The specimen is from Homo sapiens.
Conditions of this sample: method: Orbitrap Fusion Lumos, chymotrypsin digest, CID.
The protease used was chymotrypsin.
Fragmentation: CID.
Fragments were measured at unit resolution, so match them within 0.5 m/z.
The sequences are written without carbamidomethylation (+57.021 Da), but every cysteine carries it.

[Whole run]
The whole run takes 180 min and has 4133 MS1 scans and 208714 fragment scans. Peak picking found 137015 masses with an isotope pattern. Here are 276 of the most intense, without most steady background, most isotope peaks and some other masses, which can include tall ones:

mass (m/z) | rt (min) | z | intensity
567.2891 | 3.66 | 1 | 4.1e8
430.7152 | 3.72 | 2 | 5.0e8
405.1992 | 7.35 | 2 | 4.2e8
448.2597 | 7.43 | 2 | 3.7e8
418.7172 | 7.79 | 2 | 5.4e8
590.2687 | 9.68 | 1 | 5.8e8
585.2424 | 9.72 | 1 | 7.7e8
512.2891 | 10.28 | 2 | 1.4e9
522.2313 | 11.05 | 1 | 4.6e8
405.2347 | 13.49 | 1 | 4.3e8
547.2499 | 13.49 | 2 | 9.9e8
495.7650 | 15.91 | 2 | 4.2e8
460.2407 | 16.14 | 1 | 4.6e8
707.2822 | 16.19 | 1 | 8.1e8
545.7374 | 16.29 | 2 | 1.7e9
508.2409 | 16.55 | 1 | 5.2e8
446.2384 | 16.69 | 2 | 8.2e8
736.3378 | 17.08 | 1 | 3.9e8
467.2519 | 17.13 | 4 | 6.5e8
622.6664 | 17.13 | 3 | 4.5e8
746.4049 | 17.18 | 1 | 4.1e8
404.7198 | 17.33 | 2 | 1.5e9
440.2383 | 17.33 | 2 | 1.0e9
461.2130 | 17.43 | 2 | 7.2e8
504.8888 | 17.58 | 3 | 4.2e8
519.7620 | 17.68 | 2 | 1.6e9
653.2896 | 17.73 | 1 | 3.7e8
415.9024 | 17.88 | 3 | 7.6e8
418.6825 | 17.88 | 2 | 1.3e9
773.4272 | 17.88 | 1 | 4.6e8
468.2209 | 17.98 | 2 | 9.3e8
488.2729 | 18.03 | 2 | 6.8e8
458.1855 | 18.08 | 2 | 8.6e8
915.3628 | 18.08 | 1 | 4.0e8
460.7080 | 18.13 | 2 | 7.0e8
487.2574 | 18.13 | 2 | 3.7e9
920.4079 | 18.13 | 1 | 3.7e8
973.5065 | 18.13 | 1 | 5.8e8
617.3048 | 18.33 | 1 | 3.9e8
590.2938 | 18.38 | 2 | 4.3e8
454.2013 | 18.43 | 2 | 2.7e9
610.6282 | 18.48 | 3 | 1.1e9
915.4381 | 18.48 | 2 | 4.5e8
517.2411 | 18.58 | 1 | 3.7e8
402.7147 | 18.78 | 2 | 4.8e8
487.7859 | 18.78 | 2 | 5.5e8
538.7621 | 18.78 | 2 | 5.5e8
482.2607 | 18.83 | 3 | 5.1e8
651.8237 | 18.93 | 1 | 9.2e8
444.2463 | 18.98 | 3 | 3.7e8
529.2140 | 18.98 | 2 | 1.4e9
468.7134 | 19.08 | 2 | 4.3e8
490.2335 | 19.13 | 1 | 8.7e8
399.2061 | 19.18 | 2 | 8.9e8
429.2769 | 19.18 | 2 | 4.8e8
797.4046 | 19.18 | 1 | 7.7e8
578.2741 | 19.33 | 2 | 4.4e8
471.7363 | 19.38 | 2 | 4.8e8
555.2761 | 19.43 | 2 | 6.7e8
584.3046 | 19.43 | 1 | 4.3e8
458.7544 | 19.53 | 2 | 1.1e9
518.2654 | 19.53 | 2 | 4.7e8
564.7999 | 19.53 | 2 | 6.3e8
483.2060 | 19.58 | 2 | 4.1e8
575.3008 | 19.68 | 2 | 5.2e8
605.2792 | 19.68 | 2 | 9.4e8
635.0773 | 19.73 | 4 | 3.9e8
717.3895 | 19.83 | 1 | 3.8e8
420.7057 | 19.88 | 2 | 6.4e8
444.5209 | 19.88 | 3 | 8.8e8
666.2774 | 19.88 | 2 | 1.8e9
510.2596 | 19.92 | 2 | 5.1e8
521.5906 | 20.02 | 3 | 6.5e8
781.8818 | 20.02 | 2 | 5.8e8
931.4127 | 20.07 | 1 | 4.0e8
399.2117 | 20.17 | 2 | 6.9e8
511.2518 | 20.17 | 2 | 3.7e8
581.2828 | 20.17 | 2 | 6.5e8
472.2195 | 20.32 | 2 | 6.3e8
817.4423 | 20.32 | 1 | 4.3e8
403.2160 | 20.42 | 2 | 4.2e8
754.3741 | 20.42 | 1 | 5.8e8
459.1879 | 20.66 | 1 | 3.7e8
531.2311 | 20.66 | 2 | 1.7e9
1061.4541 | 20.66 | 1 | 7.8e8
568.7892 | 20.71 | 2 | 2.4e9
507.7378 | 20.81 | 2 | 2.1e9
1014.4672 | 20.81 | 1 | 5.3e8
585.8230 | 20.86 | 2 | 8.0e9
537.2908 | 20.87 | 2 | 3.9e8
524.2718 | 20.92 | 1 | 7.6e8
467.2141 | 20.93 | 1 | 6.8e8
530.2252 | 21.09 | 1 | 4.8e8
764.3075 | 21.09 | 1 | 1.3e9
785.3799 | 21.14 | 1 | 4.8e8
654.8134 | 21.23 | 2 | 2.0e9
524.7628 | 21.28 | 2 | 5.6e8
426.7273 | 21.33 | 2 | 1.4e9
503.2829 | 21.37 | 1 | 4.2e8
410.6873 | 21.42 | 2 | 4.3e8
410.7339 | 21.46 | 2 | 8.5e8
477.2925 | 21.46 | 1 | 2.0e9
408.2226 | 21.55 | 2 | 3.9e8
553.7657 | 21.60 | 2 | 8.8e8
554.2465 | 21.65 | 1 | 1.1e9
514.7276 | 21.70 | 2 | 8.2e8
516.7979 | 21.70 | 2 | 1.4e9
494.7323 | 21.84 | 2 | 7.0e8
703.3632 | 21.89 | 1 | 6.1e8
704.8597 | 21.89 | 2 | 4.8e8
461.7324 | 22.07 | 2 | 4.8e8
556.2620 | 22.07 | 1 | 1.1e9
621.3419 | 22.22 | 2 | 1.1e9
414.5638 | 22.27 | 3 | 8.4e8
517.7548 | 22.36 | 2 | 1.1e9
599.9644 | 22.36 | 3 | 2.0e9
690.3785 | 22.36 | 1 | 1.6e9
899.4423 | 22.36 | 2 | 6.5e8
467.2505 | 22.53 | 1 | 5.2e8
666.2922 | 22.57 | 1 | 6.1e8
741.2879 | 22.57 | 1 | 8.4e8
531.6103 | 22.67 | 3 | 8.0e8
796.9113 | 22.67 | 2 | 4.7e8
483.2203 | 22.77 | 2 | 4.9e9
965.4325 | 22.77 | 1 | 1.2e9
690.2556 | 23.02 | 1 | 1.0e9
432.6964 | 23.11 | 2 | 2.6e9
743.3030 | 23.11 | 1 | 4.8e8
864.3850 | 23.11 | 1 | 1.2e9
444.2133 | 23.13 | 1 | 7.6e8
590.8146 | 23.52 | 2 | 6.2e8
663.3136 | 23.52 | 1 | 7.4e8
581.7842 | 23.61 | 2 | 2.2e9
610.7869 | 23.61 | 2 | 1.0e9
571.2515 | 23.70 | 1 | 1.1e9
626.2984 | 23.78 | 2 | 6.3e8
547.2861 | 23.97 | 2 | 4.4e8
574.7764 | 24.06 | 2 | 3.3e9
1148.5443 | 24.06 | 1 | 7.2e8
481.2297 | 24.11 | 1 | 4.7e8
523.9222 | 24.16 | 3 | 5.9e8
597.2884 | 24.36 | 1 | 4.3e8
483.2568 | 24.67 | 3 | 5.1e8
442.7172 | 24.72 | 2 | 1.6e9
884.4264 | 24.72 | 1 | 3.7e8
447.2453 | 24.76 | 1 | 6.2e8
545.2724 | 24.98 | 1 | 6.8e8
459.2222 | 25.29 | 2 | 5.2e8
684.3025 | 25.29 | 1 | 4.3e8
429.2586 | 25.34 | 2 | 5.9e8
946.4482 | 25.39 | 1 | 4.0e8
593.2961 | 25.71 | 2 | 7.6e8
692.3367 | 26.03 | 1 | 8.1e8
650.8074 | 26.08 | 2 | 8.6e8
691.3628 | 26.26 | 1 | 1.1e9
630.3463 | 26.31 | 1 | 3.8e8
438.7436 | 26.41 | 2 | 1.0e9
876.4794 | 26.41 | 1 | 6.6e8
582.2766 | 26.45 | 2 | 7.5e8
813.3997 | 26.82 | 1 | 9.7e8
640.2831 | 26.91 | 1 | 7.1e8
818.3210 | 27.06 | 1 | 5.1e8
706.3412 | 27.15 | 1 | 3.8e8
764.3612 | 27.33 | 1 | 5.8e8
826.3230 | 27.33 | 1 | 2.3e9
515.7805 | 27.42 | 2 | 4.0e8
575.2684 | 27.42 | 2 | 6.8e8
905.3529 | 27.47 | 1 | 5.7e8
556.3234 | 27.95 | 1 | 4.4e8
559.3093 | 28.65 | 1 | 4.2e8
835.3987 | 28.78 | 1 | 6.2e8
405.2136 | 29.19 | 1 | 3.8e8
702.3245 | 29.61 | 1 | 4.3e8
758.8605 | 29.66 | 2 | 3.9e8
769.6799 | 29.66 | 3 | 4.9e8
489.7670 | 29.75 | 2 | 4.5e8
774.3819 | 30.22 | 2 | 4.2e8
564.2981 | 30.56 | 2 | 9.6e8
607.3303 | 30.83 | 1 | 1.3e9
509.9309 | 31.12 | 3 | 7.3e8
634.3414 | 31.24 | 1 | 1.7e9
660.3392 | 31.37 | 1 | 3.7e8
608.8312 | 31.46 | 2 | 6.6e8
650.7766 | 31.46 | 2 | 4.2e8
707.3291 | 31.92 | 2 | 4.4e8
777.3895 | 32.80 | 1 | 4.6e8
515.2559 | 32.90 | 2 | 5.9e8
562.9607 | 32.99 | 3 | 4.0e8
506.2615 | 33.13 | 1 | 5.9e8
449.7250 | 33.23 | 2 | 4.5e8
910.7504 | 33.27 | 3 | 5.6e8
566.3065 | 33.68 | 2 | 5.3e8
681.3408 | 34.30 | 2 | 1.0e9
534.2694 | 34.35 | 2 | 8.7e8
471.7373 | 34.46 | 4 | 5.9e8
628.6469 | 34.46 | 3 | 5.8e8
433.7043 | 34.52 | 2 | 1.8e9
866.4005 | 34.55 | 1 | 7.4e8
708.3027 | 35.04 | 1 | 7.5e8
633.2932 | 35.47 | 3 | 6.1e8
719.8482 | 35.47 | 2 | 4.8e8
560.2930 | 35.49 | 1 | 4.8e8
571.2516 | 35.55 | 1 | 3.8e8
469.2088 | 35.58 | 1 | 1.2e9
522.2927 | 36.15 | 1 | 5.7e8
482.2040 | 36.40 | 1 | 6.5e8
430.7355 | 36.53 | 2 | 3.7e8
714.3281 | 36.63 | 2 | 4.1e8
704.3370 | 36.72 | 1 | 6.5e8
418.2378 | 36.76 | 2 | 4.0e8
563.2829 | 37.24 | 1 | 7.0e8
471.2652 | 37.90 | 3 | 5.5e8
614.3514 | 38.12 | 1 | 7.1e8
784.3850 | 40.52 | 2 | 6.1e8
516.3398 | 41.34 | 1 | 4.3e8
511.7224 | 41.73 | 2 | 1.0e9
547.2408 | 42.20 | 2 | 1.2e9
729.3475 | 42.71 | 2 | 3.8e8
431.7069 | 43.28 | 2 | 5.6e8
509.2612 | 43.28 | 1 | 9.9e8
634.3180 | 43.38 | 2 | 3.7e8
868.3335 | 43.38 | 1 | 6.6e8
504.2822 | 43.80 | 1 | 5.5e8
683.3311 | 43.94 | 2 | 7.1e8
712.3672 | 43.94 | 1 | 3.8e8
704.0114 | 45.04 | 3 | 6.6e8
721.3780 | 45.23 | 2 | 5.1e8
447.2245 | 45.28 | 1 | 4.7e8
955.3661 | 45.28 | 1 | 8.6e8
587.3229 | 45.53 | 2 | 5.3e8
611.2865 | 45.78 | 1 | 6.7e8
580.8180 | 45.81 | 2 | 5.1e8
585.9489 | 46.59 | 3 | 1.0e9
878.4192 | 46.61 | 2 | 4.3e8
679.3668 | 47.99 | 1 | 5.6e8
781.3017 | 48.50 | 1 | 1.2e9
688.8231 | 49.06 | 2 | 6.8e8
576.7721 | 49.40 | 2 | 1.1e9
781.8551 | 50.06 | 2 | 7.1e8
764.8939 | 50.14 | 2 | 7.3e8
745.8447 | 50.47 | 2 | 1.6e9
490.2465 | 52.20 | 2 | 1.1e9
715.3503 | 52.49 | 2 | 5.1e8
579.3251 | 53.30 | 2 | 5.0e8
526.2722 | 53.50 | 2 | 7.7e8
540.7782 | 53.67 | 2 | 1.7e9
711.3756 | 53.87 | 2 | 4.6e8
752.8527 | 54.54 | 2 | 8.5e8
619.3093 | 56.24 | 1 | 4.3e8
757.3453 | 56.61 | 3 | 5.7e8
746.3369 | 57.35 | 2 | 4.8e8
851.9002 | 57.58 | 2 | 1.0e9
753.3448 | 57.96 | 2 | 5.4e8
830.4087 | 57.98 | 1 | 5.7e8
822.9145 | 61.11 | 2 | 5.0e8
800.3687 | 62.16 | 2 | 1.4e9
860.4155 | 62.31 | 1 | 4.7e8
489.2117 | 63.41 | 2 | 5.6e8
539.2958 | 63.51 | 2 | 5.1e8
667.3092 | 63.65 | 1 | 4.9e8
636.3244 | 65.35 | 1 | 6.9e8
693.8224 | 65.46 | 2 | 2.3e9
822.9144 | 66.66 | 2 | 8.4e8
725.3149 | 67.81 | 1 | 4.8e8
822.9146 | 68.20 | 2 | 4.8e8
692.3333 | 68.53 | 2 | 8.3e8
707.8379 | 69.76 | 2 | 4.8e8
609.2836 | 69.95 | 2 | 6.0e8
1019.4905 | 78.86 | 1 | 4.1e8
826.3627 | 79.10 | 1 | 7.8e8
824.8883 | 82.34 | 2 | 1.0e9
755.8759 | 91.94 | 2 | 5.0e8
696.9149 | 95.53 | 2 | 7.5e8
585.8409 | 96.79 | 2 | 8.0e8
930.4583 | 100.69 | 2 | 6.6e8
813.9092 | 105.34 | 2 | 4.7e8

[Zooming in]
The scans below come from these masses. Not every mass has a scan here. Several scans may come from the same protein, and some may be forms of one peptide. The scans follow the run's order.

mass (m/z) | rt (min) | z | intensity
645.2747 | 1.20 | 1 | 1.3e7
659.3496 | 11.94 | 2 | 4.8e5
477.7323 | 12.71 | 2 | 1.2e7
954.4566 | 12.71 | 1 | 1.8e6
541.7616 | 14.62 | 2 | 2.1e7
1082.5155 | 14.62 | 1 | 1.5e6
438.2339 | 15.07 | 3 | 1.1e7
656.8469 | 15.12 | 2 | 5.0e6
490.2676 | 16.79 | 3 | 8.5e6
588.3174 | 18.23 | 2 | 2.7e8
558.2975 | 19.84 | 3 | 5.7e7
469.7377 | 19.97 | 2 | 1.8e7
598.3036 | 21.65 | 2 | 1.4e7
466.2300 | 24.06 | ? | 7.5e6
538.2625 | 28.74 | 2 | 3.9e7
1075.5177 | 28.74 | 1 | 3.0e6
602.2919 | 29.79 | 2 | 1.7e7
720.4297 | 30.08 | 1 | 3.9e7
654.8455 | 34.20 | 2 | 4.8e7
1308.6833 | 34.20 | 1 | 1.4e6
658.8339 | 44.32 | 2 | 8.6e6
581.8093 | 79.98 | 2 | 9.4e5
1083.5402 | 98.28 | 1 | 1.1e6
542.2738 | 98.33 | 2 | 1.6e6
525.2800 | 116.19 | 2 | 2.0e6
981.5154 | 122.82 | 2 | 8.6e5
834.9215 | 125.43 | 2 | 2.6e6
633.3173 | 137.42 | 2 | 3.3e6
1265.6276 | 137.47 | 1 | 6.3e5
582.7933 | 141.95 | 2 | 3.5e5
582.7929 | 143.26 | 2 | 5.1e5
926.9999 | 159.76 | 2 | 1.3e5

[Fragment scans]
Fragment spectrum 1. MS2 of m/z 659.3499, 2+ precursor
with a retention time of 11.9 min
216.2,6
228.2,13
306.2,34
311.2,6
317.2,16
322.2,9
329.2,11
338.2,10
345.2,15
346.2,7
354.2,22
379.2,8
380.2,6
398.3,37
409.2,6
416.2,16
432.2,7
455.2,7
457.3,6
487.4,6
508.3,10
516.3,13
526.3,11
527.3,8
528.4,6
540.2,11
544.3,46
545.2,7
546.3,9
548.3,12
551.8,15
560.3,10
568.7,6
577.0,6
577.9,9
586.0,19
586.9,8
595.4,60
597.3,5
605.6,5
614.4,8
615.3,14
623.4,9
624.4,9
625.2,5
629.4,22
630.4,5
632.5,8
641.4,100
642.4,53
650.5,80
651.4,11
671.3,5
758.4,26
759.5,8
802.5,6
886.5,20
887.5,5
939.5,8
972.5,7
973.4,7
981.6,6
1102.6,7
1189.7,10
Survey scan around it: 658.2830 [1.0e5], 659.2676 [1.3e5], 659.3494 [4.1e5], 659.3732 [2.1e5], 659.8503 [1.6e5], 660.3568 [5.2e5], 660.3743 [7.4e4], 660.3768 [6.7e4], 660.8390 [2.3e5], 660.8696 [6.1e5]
Putative peptide: KSSEKELHRGF
Assignment confidence: high, 99%
Protein: Plasma serine protease inhibitor (SERPINA5, P05154)
Peak labels: b2 (216.2) | b6++ (345.2) | y3 (379.2) | b4 (432.2) | y8++ (508.3) | y4 (516.3) | b9++ (548.3) | y9++ (551.8) | b5 (560.3) | y10++ (595.4) | y5 (629.4) | y5 M+1 (630.4) | p-H2O++ (650.5) | b6-H2O (671.3) | y6 (758.4) | y6 M+1 (759.5) | b7 (802.5) | y7 (886.5) | y7 M+1 (887.5) | b8 (939.5) | y9 (1102.6) | y10 (1189.7)

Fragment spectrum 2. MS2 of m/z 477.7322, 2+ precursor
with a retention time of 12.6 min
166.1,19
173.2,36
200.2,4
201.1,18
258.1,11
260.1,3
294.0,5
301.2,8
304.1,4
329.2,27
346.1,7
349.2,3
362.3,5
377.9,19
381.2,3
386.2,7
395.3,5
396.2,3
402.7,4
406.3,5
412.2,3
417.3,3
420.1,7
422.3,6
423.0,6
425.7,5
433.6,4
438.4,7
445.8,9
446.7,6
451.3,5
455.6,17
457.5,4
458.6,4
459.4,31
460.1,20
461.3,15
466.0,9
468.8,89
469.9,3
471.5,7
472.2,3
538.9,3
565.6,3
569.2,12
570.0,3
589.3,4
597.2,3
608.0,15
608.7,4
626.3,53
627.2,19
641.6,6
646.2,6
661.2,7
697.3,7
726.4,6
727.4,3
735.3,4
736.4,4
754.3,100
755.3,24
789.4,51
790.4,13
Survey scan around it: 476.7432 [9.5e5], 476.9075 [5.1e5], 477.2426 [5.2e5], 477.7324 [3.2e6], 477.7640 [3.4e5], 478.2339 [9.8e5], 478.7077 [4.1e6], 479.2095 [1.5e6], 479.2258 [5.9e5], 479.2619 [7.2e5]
Putative peptide: SLGAGSSTKM(ox)
Assignment confidence: high, 99%
Protein: Plasma serine protease inhibitor (SERPINA5, P05154)
Peak labels: y1 (166.1) | a2 (173.2) | b2 (201.1) | b3 (258.1) | y2 (294.0) | a4 (301.2) | b4 (329.2) | y8++ (377.9) | b5 (386.2) | p-H2O++ (468.8) | y5 (569.2) | y5 M+1 (570.0) | y6 (626.3) | y6 M+1 (627.2) | y7 (697.3) | y8 (754.3) | y8 M+1 (755.3) | b9 (789.4) | b9 M+1 (790.4)

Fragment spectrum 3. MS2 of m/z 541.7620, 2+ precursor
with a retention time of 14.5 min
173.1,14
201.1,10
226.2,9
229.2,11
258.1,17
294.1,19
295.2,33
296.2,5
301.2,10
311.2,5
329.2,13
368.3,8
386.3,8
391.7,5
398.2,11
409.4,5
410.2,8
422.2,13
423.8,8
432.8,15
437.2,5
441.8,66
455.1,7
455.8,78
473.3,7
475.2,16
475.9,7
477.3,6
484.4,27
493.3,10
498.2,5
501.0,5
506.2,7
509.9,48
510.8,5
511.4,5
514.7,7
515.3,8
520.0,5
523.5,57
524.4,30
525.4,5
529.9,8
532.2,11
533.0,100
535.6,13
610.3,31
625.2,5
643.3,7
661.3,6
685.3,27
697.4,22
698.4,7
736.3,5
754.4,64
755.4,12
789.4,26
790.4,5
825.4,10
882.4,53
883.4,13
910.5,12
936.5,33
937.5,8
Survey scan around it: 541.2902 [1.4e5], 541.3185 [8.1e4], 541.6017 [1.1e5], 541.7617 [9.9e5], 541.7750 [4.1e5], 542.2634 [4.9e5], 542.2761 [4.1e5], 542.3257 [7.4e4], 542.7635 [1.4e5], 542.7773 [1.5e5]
Relative to scan 2, the neutral mass is about 128.06 Da heavier. Shared peaks include that scan's b2, b3, b4, b5 and b9. Shifted by that mass: scan 2's y1 to 294.1 (y2 here), y2 to 422.2 (y3 here), y5 to 697.4 (y6 here), y6 to 754.4 (y7 here), y7 to 825.4 (y8 here).
Putative peptide: SLGAGSSTKM(ox)Q
Assignment confidence: high, 99%
Protein: Plasma serine protease inhibitor (SERPINA5, P05154)
Peak labels: a2 (173.1) | b2 (201.1) | b3 (258.1) | y2 (294.1) | a4 (301.2) | b4-H2O (311.2) | b4 (329.2) | b5-H2O (368.3) | b5 (386.3) | y3 (422.2) | y9++ (441.8) | b6 (473.3) | y10++ (498.2) | y4-NH3 (506.2) | p-H2O++ (533.0) | y5 (610.3) | b8-H2O (643.3) | b8 (661.3) | y6 (697.4) | y6 M+1 (698.4) | y7-H2O (736.3) | y7 (754.4) | y7 M+1 (755.4) | b9 (789.4) | b9 M+1 (790.4) | y8 (825.4) | y9 (882.4) | y9 M+1 (883.4) | b10 (936.5) | b10 M+1 (937.5)

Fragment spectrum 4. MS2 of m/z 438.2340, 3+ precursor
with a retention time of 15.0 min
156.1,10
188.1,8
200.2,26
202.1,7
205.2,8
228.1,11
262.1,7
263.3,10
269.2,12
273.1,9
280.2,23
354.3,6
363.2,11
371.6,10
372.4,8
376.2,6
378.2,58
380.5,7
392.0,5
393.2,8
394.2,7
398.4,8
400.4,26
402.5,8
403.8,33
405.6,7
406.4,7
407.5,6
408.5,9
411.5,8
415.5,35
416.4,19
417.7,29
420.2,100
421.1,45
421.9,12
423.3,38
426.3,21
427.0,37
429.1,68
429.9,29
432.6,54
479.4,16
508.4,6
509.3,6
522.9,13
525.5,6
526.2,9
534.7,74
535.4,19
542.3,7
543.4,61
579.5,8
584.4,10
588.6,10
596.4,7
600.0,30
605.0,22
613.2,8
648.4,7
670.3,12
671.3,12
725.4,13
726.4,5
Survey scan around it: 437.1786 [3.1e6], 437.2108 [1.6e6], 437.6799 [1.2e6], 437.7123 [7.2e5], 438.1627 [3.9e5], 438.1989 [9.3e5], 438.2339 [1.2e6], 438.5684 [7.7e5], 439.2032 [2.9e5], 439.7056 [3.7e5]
Putative peptide: NLQKSSEKELH
Assignment confidence: high, 99%
Protein: Plasma serine protease inhibitor (SERPINA5, P05154)
Peak labels: y1 (156.1) | a2 (200.2) | b2 (228.1) | y2 (269.2) | y6++ (371.6) | y3 (398.4) | y10+++ (400.4) | y7++ (415.5) | p-H2O+++ (432.6) | y8++ (479.4) | y4-H2O (508.4) | b9++ (522.9) | y4 (526.2) | y9++ (543.4) | b10++ (579.5) | y10++ (600.0)

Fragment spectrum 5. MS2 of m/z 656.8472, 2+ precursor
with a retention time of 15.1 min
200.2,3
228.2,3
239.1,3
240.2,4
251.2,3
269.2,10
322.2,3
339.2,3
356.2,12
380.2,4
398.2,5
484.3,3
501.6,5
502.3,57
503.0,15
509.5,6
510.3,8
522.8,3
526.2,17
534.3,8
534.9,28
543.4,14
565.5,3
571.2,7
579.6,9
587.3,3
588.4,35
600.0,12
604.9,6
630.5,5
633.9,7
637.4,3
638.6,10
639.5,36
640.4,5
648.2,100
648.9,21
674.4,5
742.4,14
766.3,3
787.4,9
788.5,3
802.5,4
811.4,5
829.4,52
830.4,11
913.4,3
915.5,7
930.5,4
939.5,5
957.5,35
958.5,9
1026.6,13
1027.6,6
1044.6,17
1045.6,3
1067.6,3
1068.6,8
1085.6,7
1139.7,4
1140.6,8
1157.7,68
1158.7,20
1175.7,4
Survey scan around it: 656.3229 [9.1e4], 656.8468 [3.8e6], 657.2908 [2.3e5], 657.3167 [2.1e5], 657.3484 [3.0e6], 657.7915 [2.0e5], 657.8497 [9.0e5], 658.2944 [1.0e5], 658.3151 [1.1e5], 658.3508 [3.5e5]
The same neutral mass as scan 4, at another charge and at about the same time. Recurring here: that scan's b2, b10++, y2, y3, y4, y9++ and y10++.
Putative peptide: NLQKSSEKELH
Assignment confidence: high, 99%
Protein: Plasma serine protease inhibitor (SERPINA5, P05154)
Peak labels: a2 (200.2) | b2 (228.2) | y2-H2O (251.2) | y2 (269.2) | b3-NH3 (339.2) | b3 (356.2) | y3-H2O (380.2) | y3 (398.2) | b4 (484.3) | y4 (526.2) | y9-H2O++ (534.3) | y9++ (543.4) | b5 (571.2) | b10++ (579.6) | y10++ (600.0) | y5-H2O (637.4) | p-H2O++ (648.2) | y6 (742.4) | b7 (787.4) | b7 M+1 (788.5) | y7-H2O (811.4) | y7 (829.4) | y7 M+1 (830.4) | b8 (915.5) | y8-H2O (939.5) | y8 (957.5) | y8 M+1 (958.5) | b9-H2O (1026.6) | b9 (1044.6) | b9 M+1 (1045.6) | y9-H2O (1067.6) | y9-NH3 (1068.6) | y9 (1085.6) | b10-H2O (1139.7) | b10-NH3 (1140.6) | b10 (1157.7) | b10 M+1 (1158.7)

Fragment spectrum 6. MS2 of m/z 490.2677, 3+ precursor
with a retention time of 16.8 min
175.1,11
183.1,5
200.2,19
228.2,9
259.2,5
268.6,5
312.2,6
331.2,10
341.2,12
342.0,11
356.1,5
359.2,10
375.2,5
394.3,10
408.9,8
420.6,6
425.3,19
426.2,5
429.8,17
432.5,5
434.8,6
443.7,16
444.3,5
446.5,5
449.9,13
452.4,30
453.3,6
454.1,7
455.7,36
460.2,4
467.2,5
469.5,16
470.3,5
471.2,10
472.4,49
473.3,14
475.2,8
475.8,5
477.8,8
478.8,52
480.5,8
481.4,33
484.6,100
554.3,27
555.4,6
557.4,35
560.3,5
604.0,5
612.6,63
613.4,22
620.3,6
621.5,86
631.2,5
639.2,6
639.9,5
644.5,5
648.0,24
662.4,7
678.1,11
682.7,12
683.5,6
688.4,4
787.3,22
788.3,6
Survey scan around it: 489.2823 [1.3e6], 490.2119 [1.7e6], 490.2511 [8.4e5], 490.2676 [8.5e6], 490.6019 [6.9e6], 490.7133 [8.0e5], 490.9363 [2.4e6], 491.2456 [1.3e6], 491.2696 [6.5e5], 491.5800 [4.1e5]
Against scan 4, this peptide measures about 156.10 Da heavier. Shared peaks include that scan's b2. Moved by the same mass, divided by the ion's charge: scan 4's y1 to 312.2 (y2 here), y2 to 425.3 (y3 here), y3 to 554.3 (y4 here), y4 to 682.7 (y5 here), y8++ to 557.4 (y9++ here).
Putative peptide: NLQKSSEKELHR
Assignment confidence: high, 99%
Protein: Plasma serine protease inhibitor (SERPINA5, P05154)
Peak labels: y1 (175.1) | a2 (200.2) | b2 (228.2) | y2 (312.2) | b3 (356.1) | b7++ (394.3) | y3 (425.3) | y3 M+1 (426.2) | y11+++ (452.4) | p-H2O+++ (484.6) | y4 (554.3) | y4 M+1 (555.4) | y9++ (557.4) | y10++ (621.5) | b11++ (648.0) | y11++ (678.1) | y5 (682.7) | y5 M+1 (683.5) | b7 (787.3) | b7 M+1 (788.3)

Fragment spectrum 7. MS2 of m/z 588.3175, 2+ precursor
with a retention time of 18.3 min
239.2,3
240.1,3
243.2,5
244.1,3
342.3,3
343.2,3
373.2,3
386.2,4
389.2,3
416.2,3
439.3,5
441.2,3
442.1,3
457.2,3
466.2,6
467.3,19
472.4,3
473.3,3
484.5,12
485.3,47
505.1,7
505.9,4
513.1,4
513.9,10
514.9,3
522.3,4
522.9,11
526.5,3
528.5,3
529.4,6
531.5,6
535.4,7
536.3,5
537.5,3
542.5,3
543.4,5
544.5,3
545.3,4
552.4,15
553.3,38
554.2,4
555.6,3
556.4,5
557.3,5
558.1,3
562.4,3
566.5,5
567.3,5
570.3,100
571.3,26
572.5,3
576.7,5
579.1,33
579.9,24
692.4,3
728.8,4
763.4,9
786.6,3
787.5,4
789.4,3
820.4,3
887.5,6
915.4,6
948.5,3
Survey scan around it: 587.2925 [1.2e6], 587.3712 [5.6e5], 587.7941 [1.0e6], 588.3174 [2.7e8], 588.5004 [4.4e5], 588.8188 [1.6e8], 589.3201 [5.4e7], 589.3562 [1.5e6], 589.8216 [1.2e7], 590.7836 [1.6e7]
Against scan 5, this peptide measures about 137.06 Da lighter. Shared peaks include that scan's b4, b7 and b8. Moved by the same mass: scan 5's y4 to 389.2 (y3 here), y7 to 692.4 (y6 here), y8 to 820.4 (y7 here), y9 to 948.5 (y8 here).
Putative peptide: NLQKSSEKEL
Assignment confidence: high, 99%
Protein: Plasma serine protease inhibitor (SERPINA5, P05154)
Peak labels: y2-H2O (243.2) | y3 (389.2) | b4-H2O (466.2) | b4-NH3 (467.3) | b4 (484.5) | b9-H2O++ (513.9) | b5-H2O (553.3) | p-H2O++ (579.1) | y6 (692.4) | b7 (787.5) | y7 (820.4) | b8 (915.4) | y8 (948.5)

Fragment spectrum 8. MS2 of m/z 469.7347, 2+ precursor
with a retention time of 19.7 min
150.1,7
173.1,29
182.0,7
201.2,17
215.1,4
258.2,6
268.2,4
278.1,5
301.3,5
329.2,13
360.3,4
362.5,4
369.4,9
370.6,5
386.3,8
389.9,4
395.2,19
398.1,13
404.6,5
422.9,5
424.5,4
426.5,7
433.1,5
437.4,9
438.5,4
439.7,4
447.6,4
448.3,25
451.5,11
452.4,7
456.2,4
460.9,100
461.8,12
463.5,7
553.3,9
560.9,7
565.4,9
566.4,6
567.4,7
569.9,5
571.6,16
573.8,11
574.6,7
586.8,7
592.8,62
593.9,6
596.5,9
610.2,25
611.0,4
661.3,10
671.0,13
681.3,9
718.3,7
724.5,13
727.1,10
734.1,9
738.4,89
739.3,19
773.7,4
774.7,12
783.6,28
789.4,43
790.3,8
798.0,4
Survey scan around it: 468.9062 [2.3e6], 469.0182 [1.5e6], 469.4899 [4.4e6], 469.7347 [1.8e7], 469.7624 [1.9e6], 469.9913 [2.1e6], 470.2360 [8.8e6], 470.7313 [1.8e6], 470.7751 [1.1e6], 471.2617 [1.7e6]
Relative to scan 2, this peptide measures about 16.00 Da lighter. The peaks in common include scan 2's b2, b3, b4, b5 and b9. Shifted by that mass: scan 2's y1 to 150.1, y2 to 278.1, y5 to 553.3, y6 to 610.2, y7 to 681.3.
Putative peptide: SLGAGSSTKM
Assignment confidence: high, 99%
Protein: Plasma serine protease inhibitor (SERPINA5, P05154)
Peak labels: y1 (150.1) | a2 (173.1) | b2 (201.2) | b3 (258.2) | y2 (278.1) | a4 (301.3) | b4 (329.2) | b5 (386.3) | b9++ (395.2) | y4-H2O (448.3) | p-H2O++ (460.9) | y5 (553.3) | y6 (610.2) | y6 M+1 (611.0) | b8 (661.3) | y7 (681.3) | y8 (738.4) | y8 M+1 (739.3) | b9 (789.4) | b9 M+1 (790.3)

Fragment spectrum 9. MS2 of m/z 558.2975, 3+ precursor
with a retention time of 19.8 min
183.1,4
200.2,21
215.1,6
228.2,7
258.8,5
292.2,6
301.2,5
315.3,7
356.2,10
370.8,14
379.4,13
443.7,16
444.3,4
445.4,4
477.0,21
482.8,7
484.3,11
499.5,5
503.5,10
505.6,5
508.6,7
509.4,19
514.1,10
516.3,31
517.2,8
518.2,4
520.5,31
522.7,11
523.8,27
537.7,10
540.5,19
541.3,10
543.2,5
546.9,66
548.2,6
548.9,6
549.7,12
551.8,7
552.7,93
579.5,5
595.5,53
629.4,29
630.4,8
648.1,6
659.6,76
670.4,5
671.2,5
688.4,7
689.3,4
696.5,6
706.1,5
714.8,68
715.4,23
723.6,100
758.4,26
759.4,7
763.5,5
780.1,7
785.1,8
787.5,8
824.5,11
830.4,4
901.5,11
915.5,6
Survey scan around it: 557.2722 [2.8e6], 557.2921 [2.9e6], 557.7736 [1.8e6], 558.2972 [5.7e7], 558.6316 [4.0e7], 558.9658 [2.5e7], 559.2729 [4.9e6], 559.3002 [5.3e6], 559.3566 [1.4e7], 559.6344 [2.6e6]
Against scan 6, this peptide measures about 204.09 Da heavier. The peaks in common include that scan's b2, b3, b7 and b11++. Moved by the same mass, divided by the ion's charge: scan 6's y1 to 379.4 (y3 here), y2 to 516.3 (y4 here), y3 to 629.4 (y5 here), y4 to 758.4 (y6 here), y9++ to 659.6 (y11++ here).
Putative peptide: NLQKSSEKELHRGF
Assignment confidence: high, 99%
Protein: Plasma serine protease inhibitor (SERPINA5, P05154)
Peak labels: a2 (200.2) | b2 (228.2) | y4++ (258.8) | y5++ (315.3) | b3 (356.2) | y3 (379.4) | y7++ (443.7) | b4 (484.3) | b13+++ (503.5) | y4 (516.3) | y4 M+1 (517.2) | y13+++ (520.5) | b9++ (522.7) | y9++ (551.8) | p-H2O+++ (552.7) | b10++ (579.5) | y10++ (595.5) | y5 (629.4) | y5 M+1 (630.4) | b11++ (648.1) | y11++ (659.6) | y12++ (723.6) | y6 (758.4) | y6 M+1 (759.4) | y13++ (780.1) | b7 (787.5) | b8 (915.5)

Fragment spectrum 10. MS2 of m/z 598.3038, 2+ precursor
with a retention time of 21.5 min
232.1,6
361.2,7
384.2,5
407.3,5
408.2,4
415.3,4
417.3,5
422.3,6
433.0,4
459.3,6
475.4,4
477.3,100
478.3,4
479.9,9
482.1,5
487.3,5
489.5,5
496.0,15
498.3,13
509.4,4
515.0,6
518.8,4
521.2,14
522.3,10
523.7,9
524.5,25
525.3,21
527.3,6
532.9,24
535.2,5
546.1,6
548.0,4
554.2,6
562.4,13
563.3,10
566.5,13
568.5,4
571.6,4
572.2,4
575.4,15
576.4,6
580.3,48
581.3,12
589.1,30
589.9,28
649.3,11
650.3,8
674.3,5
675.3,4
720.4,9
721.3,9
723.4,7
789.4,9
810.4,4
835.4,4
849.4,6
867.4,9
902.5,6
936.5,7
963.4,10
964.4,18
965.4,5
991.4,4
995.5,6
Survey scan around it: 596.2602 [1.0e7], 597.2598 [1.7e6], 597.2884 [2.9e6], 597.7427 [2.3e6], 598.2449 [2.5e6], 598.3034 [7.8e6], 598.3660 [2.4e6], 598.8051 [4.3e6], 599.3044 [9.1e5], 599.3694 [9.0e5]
Compared with scan 3, the neutral mass is about 113.08 Da heavier. The peaks in common include that scan's b9 and b10. Moved by the same mass: scan 3's y2 to 407.3 (y3 here), y3 to 535.2 (y4 here), y5 to 723.4 (y6 here), y6 to 810.4 (y7 here), y7 to 867.4 (y8 here).
Putative peptide: SLGAGSSTKM(ox)QI
Assignment confidence: high, 99%
Protein: Plasma serine protease inhibitor (SERPINA5, P05154)
Peak labels: y3 (407.3) | y10++ (498.3) | b11++ (532.9) | y4 (535.2) | p-H2O++ (589.1) | y6 (723.4) | b9 (789.4) | y7 (810.4) | y8-H2O (849.4) | y8 (867.4) | b10 (936.5) | y10 (995.5)

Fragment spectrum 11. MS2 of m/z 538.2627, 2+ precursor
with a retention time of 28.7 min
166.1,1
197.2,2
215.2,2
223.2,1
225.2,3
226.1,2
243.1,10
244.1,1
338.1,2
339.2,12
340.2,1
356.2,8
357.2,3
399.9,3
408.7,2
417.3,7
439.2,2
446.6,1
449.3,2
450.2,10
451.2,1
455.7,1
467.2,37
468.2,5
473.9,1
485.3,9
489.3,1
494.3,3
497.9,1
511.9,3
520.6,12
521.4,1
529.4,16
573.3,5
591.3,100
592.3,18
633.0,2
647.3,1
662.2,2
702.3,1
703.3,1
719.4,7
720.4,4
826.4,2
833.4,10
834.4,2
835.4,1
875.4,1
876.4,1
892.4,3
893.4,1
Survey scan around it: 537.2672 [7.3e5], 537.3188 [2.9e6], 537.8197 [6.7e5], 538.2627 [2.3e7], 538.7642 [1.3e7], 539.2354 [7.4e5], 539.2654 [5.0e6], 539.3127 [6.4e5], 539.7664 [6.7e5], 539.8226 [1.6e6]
Putative peptide: ELNQPRDGF
Assignment confidence: high, 99%
Protein: Plasma serine protease inhibitor (SERPINA5, P05154)
Peak labels: b2-H2O (225.2) | b2 (243.1) | b3-H2O (339.2) | b3 (357.2) | y7++ (417.3) | b4-H2O (467.2) | b4 (485.3) | y4 (494.3) | p-H2O++ (529.4) | y5-H2O (573.3) | y5 (591.3) | y5 M+1 (592.3) | y6 (719.4) | y7 (833.4) | y7 M+1 (834.4) | b8-H2O (892.4)

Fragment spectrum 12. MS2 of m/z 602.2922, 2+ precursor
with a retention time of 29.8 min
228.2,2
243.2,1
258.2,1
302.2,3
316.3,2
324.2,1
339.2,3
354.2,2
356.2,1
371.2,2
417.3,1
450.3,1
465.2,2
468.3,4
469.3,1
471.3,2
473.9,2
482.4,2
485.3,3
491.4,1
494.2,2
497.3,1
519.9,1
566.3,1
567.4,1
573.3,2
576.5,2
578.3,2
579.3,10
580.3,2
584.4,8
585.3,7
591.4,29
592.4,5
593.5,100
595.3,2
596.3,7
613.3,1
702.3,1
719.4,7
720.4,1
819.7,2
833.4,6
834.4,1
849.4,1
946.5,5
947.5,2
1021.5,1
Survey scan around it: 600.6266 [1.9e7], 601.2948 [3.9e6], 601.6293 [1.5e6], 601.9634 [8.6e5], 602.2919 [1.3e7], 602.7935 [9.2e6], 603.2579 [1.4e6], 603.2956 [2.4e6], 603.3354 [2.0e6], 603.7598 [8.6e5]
Relative to scan 11, this peptide measures about 128.06 Da heavier. Recurring here: scan 11's y5, y6 and y7. Shifted by that mass: that scan's b3 to 485.3 (b4 here).
Putative peptide: QELNQPRDGF
Assignment confidence: high, 99%
Protein: Plasma serine protease inhibitor (SERPINA5, P05154)
Peak labels: b3-NH3 (354.2) | b4-NH3 (468.3) | b4-NH3 M+1 (469.3) | y8++ (473.9) | b4 (485.3) | y5 (591.4) | y5 M+1 (592.4) | p-H2O++ (593.5) | b5-NH3 (596.3) | y6 (719.4) | y6 M+1 (720.4) | y7 (833.4) | y7 M+1 (834.4) | y8 (946.5) | y8 M+1 (947.5)

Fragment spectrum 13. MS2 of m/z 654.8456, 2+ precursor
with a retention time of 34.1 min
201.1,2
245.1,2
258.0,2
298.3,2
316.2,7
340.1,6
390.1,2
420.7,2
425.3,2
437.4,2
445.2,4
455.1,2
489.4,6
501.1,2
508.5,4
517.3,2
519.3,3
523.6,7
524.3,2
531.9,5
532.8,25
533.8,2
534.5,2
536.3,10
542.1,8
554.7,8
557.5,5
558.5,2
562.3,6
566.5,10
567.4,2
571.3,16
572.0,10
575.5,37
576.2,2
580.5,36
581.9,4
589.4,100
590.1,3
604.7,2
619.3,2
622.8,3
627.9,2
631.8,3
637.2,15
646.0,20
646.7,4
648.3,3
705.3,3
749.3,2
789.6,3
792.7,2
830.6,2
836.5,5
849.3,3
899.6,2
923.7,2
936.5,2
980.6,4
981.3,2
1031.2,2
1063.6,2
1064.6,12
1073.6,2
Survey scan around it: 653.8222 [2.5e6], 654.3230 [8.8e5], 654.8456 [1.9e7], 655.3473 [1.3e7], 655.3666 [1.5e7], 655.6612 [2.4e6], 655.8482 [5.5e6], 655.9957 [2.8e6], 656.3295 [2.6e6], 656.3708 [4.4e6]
Compared with scan 10, the neutral mass is about 113.08 Da heavier. Recurring here: scan 10's b9, b10 and b11++. Moved by the same mass: scan 10's y4 to 648.3 (y5 here), y6 to 836.5 (y7 here), y8 to 980.6 (y9 here).
Putative peptide: SLGAGSSTKM(ox)QIL
Assignment confidence: high, 99%
Protein: Plasma serine protease inhibitor (SERPINA5, P05154)
Peak labels: b2 (201.1) | b11++ (532.8) | b12-H2O++ (580.5) | b12++ (589.4) | p-H2O++ (646.0) | y5 (648.3) | y6 (749.3) | b9 (789.6) | y7 (836.5) | b10 (936.5) | y9 (980.6) | b11 (1064.6)

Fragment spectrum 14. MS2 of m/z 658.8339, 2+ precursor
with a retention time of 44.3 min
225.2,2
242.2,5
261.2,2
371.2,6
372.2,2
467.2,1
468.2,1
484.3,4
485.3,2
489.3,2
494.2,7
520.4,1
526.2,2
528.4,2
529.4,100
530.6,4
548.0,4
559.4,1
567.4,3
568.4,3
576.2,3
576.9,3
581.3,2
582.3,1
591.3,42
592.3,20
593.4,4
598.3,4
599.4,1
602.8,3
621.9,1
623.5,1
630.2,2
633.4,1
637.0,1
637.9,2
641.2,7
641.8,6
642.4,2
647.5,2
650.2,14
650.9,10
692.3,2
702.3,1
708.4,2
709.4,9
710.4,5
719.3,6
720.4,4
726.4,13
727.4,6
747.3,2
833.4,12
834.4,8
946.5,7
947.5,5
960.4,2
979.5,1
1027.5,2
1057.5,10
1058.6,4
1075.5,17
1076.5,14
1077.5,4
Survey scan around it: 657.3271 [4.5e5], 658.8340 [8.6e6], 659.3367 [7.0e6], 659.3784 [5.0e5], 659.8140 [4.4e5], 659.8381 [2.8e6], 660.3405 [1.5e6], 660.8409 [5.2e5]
Relative to scan 12, the neutral mass is about 113.08 Da heavier. Recurring here: that scan's y5, y6, y7 and y8. Shifted by that mass: that scan's b4 to 598.3 (b5 here).
Putative peptide: LQELNQPRDGF
Assignment confidence: high, 99%
Protein: Plasma serine protease inhibitor (SERPINA5, P05154)
Peak labels: b2 (242.2) | b3 (371.2) | b3 M+1 (372.2) | b4 (484.3) | y4 (494.2) | y9-H2O++ (529.4) | b5-NH3 (581.3) | y5 (591.3) | y5 M+1 (592.3) | b5 (598.3) | b5 M+1 (599.4) | b6-NH3 (709.4) | b6-NH3 M+1 (710.4) | y6 (719.3) | b6 (726.4) | b6 M+1 (727.4) | y7 (833.4) | y8 (946.5) | y8 M+1 (947.5) | b8 (979.5) | y9-H2O (1057.5) | y9 (1075.5) | y9 M+1 (1076.5)

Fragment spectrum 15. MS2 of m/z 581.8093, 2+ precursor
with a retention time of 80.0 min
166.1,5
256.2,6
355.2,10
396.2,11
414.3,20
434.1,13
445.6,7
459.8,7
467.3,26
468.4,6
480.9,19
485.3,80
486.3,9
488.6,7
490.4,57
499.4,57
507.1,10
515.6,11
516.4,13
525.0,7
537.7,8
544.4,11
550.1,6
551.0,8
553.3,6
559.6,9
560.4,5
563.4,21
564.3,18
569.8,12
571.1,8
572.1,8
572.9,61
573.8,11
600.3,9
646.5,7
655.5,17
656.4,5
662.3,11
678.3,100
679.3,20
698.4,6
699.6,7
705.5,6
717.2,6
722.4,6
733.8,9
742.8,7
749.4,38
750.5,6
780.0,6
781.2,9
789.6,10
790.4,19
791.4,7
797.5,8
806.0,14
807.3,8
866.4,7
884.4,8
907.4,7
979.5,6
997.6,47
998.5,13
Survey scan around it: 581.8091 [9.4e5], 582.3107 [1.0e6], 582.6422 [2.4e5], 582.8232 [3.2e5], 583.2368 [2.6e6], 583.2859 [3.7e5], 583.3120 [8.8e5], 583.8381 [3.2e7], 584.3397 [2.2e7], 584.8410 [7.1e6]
Putative peptide: ALASAAPSQSIF
Assignment confidence: high, 99%
Protein: Plasma serine protease inhibitor (SERPINA5, P05154)
Peak labels: y1 (166.1) | b3 (256.2) | b5-H2O (396.2) | b5 (414.3) | b6-H2O (467.3) | b6-H2O M+1 (468.4) | b6 (485.3) | b6 M+1 (486.3) | y5-H2O (563.4) | p-H2O++ (572.9) | y6 (678.3) | y6 M+1 (679.3) | y7 (749.4) | y7 M+1 (750.5) | b9 (797.5) | b10-H2O (866.4) | b10 (884.4) | y9 (907.4) | b11-H2O (979.5) | b11 (997.6) | b11 M+1 (998.5)

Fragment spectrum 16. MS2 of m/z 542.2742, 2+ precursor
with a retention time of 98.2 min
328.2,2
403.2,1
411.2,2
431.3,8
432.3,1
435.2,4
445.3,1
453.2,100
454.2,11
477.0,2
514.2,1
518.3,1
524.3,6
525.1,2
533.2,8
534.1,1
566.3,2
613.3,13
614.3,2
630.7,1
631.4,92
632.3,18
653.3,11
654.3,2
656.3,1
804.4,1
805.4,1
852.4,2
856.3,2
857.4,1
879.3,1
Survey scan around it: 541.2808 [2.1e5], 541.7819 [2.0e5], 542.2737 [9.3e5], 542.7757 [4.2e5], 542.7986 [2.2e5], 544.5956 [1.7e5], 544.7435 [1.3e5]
Putative peptide: FSPVSISM(ox)SL
Assignment confidence: fairly high, 90%
Protein: Plasma serine protease inhibitor (SERPINA5, P05154)
Peak labels: b4 (431.3) | b4 M+1 (432.3) | y4-H2O (435.2) | y4 (453.2) | y4 M+1 (454.2) | b5 (518.3) | p-H2O++ (533.2) | b6-H2O (613.3) | b6-H2O M+1 (614.3) | b6 (631.4) | b6 M+1 (632.3) | y6 (653.3) | y6 M+1 (654.3)

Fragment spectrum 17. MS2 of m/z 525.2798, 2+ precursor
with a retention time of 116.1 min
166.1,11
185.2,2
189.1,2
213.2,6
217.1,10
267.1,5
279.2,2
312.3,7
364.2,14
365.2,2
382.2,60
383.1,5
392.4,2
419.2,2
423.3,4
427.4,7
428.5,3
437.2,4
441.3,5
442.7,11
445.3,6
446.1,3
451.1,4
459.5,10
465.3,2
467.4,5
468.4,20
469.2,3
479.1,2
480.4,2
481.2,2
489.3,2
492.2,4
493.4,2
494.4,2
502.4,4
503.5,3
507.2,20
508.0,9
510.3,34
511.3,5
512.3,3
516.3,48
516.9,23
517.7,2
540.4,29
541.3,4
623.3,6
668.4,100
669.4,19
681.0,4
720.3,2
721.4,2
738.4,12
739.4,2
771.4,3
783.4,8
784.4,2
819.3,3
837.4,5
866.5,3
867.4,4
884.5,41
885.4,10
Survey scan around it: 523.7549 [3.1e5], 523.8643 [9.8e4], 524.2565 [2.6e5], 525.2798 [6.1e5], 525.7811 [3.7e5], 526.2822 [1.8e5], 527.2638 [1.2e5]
Putative peptide: LVVDLQDTF
Assignment confidence: high, 99%
Protein: Plasma serine protease inhibitor (SERPINA5, P05154)
Peak labels: y1 (166.1) | a2 (185.2) | b2 (213.2) | y2 (267.1) | b3 (312.3) | y3-H2O (364.2) | y3-H2O M+1 (365.2) | y3 (382.2) | y3 M+1 (383.1) | b4 (427.4) | y4-H2O (492.2) | y4 (510.3) | y4 M+1 (511.3) | p-H2O++ (516.3) | b5 (540.4) | b5 M+1 (541.3) | y5 (623.3) | b6 (668.4) | b6 M+1 (669.4) | y6-H2O (720.3) | y6-NH3 (721.4) | y6 (738.4) | y6 M+1 (739.4) | b7 (783.4) | b7 M+1 (784.4) | y7-H2O (819.3) | y7 (837.4) | b8-H2O (866.5) | b8-NH3 (867.4) | b8 (884.5) | b8 M+1 (885.4)

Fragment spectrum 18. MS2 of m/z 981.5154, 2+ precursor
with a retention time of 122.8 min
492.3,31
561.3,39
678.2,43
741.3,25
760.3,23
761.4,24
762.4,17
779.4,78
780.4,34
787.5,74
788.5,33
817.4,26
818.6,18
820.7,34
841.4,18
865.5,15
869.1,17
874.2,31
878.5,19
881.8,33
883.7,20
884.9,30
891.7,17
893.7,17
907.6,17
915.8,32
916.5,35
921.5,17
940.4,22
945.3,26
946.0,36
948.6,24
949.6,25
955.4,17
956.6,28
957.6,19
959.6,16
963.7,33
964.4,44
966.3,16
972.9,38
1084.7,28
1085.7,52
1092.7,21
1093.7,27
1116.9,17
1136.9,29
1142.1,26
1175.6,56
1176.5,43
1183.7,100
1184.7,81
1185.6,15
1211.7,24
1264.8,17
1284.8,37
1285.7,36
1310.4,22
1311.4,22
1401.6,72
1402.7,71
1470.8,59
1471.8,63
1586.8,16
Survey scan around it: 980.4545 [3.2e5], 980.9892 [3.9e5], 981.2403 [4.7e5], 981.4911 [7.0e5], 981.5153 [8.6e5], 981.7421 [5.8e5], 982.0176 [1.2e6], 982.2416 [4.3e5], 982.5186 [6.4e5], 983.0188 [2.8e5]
Putative peptide: VKGYLPEPVTVTWN(deam)SGTL
Assignment confidence: fairly high, 90%
Peak labels: y5 (492.3) | b5 (561.3) | y6 (678.2) | y7-H2O (761.4) | y7 (779.4) | y7 M+1 (780.4) | b7 (787.5) | b7 M+1 (788.5) | b16++ (865.5) | y8 (878.5) | p-H2O++ (972.9) | b10 (1084.7) | y11 (1175.6) | y11 M+1 (1176.5) | b11 (1183.7) | b11 M+1 (1184.7) | b12 (1284.8) | b12 M+1 (1285.7) | y13 (1401.6) | y13 M+1 (1402.7) | b13 (1470.8) | b13 M+1 (1471.8)

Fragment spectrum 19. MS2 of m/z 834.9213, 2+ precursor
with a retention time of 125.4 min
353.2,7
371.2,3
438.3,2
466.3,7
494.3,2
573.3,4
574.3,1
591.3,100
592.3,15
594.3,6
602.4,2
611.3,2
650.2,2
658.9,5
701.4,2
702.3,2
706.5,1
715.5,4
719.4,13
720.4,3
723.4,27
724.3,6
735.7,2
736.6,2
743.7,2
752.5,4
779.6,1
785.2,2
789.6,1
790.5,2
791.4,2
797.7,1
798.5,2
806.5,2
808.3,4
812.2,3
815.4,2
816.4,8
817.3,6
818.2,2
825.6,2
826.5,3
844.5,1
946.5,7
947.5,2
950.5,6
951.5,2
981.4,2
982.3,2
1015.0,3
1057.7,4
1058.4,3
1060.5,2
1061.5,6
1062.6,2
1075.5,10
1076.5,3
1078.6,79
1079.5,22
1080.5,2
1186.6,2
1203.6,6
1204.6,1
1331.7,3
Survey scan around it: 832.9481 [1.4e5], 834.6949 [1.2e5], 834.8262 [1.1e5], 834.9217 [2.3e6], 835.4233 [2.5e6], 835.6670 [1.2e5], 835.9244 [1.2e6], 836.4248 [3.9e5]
Compared with scan 14, this peptide measures about 352.17 Da heavier. Shared peaks include that scan's y4, y5, y6, y8 and y9. Shifted by that mass: that scan's b2 to 594.3 (b5 here), b3 to 723.4 (b6 here), b5 to 950.5 (b8 here), b6 to 1078.6 (b9 here), b8 to 1331.7 (b11 here).
Putative peptide: (pyro)-QQLLQELNQPRDGF
Assignment confidence: high, 99%
Protein: Plasma serine protease inhibitor (SERPINA5, P05154)
Peak labels: b3 (353.2) | b4 (466.3) | y4 (494.3) | y5-H2O (573.3) | y5 (591.3) | y5 M+1 (592.3) | b5 (594.3) | y11++ (658.9) | y6 (719.4) | y6 M+1 (720.4) | b6 (723.4) | b6 M+1 (724.3) | y7-NH3 (816.4) | y8 (946.5) | y8 M+1 (947.5) | b8 (950.5) | b8 M+1 (951.5) | b9-NH3 (1061.5) | b9-NH3 M+1 (1062.6) | y9 (1075.5) | y9 M+1 (1076.5) | b9 (1078.6) | b9 M+1 (1079.5) | y10-NH3 (1186.6) | y10 (1203.6) | y10 M+1 (1204.6) | b11 (1331.7)

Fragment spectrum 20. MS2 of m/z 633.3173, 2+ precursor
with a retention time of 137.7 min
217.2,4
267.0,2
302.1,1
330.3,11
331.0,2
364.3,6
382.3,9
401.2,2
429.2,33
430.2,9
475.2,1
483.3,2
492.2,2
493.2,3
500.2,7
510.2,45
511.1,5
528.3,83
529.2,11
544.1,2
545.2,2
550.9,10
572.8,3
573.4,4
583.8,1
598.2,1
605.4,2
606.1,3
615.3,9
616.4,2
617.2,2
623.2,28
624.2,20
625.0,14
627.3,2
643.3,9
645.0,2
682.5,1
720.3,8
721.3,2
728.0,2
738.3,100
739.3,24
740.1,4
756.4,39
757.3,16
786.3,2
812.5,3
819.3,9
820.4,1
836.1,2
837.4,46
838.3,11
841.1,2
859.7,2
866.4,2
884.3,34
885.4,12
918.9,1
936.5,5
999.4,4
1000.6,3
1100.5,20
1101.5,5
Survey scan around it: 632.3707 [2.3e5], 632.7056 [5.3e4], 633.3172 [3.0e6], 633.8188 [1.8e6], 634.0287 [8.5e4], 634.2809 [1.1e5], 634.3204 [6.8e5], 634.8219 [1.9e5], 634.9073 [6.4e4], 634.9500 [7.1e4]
Compared with scan 17, this peptide measures about 216.08 Da heavier. The peaks in common include that scan's y2, y3, y4, y5, y6 and y7. Shifted by that mass: that scan's b2 to 429.2 (b4 here), b3 to 528.3 (b5 here), b4 to 643.3 (b6 here), b5 to 756.4 (b7 here), b6 to 884.3 (b8 here).
Putative peptide: TDLVVDLQDTF
Assignment confidence: high, 99%
Protein: Plasma serine protease inhibitor (SERPINA5, P05154)
Peak labels: b2 (217.2) | y2 (267.0) | b3 (330.3) | y3-H2O (364.3) | y3 (382.3) | a4 (401.2) | b4 (429.2) | b4 M+1 (430.2) | y4-H2O (492.2) | y4-NH3 (493.2) | y4 (510.2) | y4 M+1 (511.1) | b5 (528.3) | b5 M+1 (529.2) | a6 (615.3) | y5 (623.2) | b6 (643.3) | y6-H2O (720.3) | y6 (738.3) | y6 M+1 (739.3) | b7 (756.4) | b7 M+1 (757.3) | y7-H2O (819.3) | y7 (837.4) | y7 M+1 (838.3) | b8-H2O (866.4) | b8 (884.3) | b8 M+1 (885.4) | y8 (936.5) | b9 (999.4) | b10 (1100.5) | b10 M+1 (1101.5)

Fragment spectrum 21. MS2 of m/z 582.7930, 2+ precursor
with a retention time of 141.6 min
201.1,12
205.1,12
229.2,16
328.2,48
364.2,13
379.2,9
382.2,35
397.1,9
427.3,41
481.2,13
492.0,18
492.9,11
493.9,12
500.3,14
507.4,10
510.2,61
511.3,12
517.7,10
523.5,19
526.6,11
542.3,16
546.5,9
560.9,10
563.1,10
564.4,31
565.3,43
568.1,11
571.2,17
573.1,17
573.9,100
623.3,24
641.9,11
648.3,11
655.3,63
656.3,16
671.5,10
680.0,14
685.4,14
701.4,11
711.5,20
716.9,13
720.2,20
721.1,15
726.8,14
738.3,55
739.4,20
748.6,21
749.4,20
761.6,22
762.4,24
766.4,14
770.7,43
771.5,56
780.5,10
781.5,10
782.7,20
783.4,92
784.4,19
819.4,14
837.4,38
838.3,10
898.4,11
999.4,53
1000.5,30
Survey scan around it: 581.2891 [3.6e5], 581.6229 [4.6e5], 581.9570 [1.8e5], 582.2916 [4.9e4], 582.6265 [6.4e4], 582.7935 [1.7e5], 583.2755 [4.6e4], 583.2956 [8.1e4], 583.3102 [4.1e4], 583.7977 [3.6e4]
Against scan 20, this peptide measures about 101.05 Da lighter. The peaks in common include scan 20's y3, y4, y5, y6 and y7. Moved by the same mass: that scan's b3 to 229.2 (b2 here), b4 to 328.2 (b3 here), b5 to 427.3 (b4 here), b6 to 542.3 (b5 here), b7 to 655.3 (b6 here).
Putative peptide: DLVVDLQDTF
Assignment confidence: high, 99%
Protein: Plasma serine protease inhibitor (SERPINA5, P05154)
Peak labels: a2 (201.1) | b2 (229.2) | b3 (328.2) | y3-H2O (364.2) | y3 (382.2) | b4 (427.3) | y4 (510.2) | y4 M+1 (511.3) | b5 (542.3) | p-H2O++ (573.9) | y5 (623.3) | b6 (655.3) | b6 M+1 (656.3) | y6 (738.3) | y6 M+1 (739.4) | b7-NH3 (766.4) | b7 (783.4) | b7 M+1 (784.4) | y7-H2O (819.4) | y7 (837.4) | y7 M+1 (838.3) | b8 (898.4) | b9 (999.4) | b9 M+1 (1000.5)

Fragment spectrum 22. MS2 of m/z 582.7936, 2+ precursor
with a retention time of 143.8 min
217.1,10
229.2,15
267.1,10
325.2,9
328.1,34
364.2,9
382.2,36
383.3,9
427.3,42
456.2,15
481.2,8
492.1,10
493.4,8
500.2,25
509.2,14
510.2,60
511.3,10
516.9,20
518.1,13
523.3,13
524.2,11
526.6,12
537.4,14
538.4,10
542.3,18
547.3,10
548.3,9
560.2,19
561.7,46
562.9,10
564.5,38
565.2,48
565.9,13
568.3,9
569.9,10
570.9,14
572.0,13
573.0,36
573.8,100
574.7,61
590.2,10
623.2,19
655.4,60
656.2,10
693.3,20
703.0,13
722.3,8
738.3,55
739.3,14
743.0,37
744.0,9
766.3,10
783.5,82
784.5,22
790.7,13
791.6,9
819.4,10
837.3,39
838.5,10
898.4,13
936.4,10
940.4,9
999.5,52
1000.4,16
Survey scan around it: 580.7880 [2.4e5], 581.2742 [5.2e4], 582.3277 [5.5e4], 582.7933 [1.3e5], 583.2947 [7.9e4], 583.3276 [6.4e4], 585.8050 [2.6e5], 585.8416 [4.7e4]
Same precursor as scan 21, but 2 min later. Recurring here: scan 21's b7, b8, b9, y3, y4, y5, y6 and y7.
Putative peptide: DLVVDLQDTF
Assignment confidence: high, 99%
Protein: Plasma serine protease inhibitor (SERPINA5, P05154)
Peak labels: b2 (229.2) | y2 (267.1) | b3 (328.1) | y3-H2O (364.2) | y3 (382.2) | y3 M+1 (383.3) | b4 (427.3) | y4 (510.2) | y4 M+1 (511.3) | b5 (542.3) | p-H2O++ (573.8) | y5 (623.2) | b6 (655.4) | b6 M+1 (656.2) | y6 (738.3) | y6 M+1 (739.3) | b7 (783.5) | b7 M+1 (784.5) | y7-H2O (819.4) | y7 (837.3) | y7 M+1 (838.5) | b8 (898.4) | y8 (936.4) | b9 (999.5) | b9 M+1 (1000.4)

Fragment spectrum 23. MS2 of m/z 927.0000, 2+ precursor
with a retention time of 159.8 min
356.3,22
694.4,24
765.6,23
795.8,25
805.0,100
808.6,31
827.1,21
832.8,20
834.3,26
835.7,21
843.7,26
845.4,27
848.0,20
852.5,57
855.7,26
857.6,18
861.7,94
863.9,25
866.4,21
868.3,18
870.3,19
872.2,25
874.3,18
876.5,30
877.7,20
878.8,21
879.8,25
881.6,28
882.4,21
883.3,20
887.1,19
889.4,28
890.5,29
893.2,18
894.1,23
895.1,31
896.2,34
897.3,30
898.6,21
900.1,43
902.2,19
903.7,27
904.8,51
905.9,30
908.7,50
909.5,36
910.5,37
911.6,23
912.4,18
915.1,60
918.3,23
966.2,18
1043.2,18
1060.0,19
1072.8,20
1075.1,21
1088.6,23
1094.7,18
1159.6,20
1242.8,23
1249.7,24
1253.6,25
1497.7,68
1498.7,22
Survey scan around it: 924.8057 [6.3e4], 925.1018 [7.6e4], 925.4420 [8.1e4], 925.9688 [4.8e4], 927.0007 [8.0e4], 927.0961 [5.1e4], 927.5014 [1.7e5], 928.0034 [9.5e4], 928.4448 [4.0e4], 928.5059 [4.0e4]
Putative peptide: ELIPQIANEQLTEELL
Assignment confidence: fairly high, 90%
Protein: Target of Myb1 membrane trafficking protein (TOM1, O60784)
Peak labels: b3 (356.3) | b6 (694.4) | b7 (765.6) | y7 (845.4) | p-H2O++ (918.3) | y9 (1088.6) | y10 (1159.6) | b11 (1249.7) | y13 (1497.7) | y13 M+1 (1498.7)

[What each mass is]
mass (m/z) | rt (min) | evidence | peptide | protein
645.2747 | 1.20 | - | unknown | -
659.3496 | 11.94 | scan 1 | KSSEKELHRGF | SERPINA5
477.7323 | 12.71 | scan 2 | SLGAGSSTKM(ox) | SERPINA5
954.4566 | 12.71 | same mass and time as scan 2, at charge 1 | SLGAGSSTKM(ox) | SERPINA5
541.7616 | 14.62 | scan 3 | SLGAGSSTKM(ox)Q | SERPINA5
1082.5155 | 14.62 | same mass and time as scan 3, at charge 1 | SLGAGSSTKM(ox)Q | SERPINA5
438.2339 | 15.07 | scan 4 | NLQKSSEKELH | SERPINA5
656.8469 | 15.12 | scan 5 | NLQKSSEKELH | SERPINA5
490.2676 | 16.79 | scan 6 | NLQKSSEKELHR | SERPINA5
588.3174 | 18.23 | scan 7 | NLQKSSEKEL | SERPINA5
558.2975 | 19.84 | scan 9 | NLQKSSEKELHRGF | SERPINA5
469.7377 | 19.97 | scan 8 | SLGAGSSTKM | SERPINA5
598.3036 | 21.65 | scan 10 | SLGAGSSTKM(ox)QI | SERPINA5
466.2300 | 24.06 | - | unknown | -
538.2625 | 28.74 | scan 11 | ELNQPRDGF | SERPINA5
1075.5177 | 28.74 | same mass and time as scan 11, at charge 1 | ELNQPRDGF | SERPINA5
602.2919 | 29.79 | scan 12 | QELNQPRDGF | SERPINA5
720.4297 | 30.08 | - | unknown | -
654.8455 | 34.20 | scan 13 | SLGAGSSTKM(ox)QIL | SERPINA5
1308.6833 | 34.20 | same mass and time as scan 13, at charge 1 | SLGAGSSTKM(ox)QIL | SERPINA5
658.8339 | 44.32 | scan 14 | LQELNQPRDGF | SERPINA5
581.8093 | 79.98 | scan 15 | ALASAAPSQSIF | SERPINA5
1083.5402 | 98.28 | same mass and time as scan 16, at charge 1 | FSPVSISM(ox)SL | SERPINA5
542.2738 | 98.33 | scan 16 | FSPVSISM(ox)SL | SERPINA5
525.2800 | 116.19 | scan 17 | LVVDLQDTF | SERPINA5
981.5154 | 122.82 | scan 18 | VKGYLPEPVTVTWN(deam)SGTL | -
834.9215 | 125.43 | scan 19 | (pyro)-QQLLQELNQPRDGF | SERPINA5
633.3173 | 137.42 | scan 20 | TDLVVDLQDTF | SERPINA5
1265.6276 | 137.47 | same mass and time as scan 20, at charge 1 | TDLVVDLQDTF | SERPINA5
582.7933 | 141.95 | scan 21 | DLVVDLQDTF | SERPINA5
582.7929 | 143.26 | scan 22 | DLVVDLQDTF | SERPINA5
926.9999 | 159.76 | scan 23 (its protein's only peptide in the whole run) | ELIPQIANEQLTEELL | TOM1 (rests on one peptide)

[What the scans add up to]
- Scans 1, 2, 3, 4, 5, 6, 7, 8, 9, 10, 11, 12, 13, 14, 15, 16, 17, 19, 20, 21 and 22: 18 peptides of Plasma serine protease inhibitor (SERPINA5, P05154). These scans cover residues 55-76, 80-92, 98-125 and 135-145 of its 406 residues.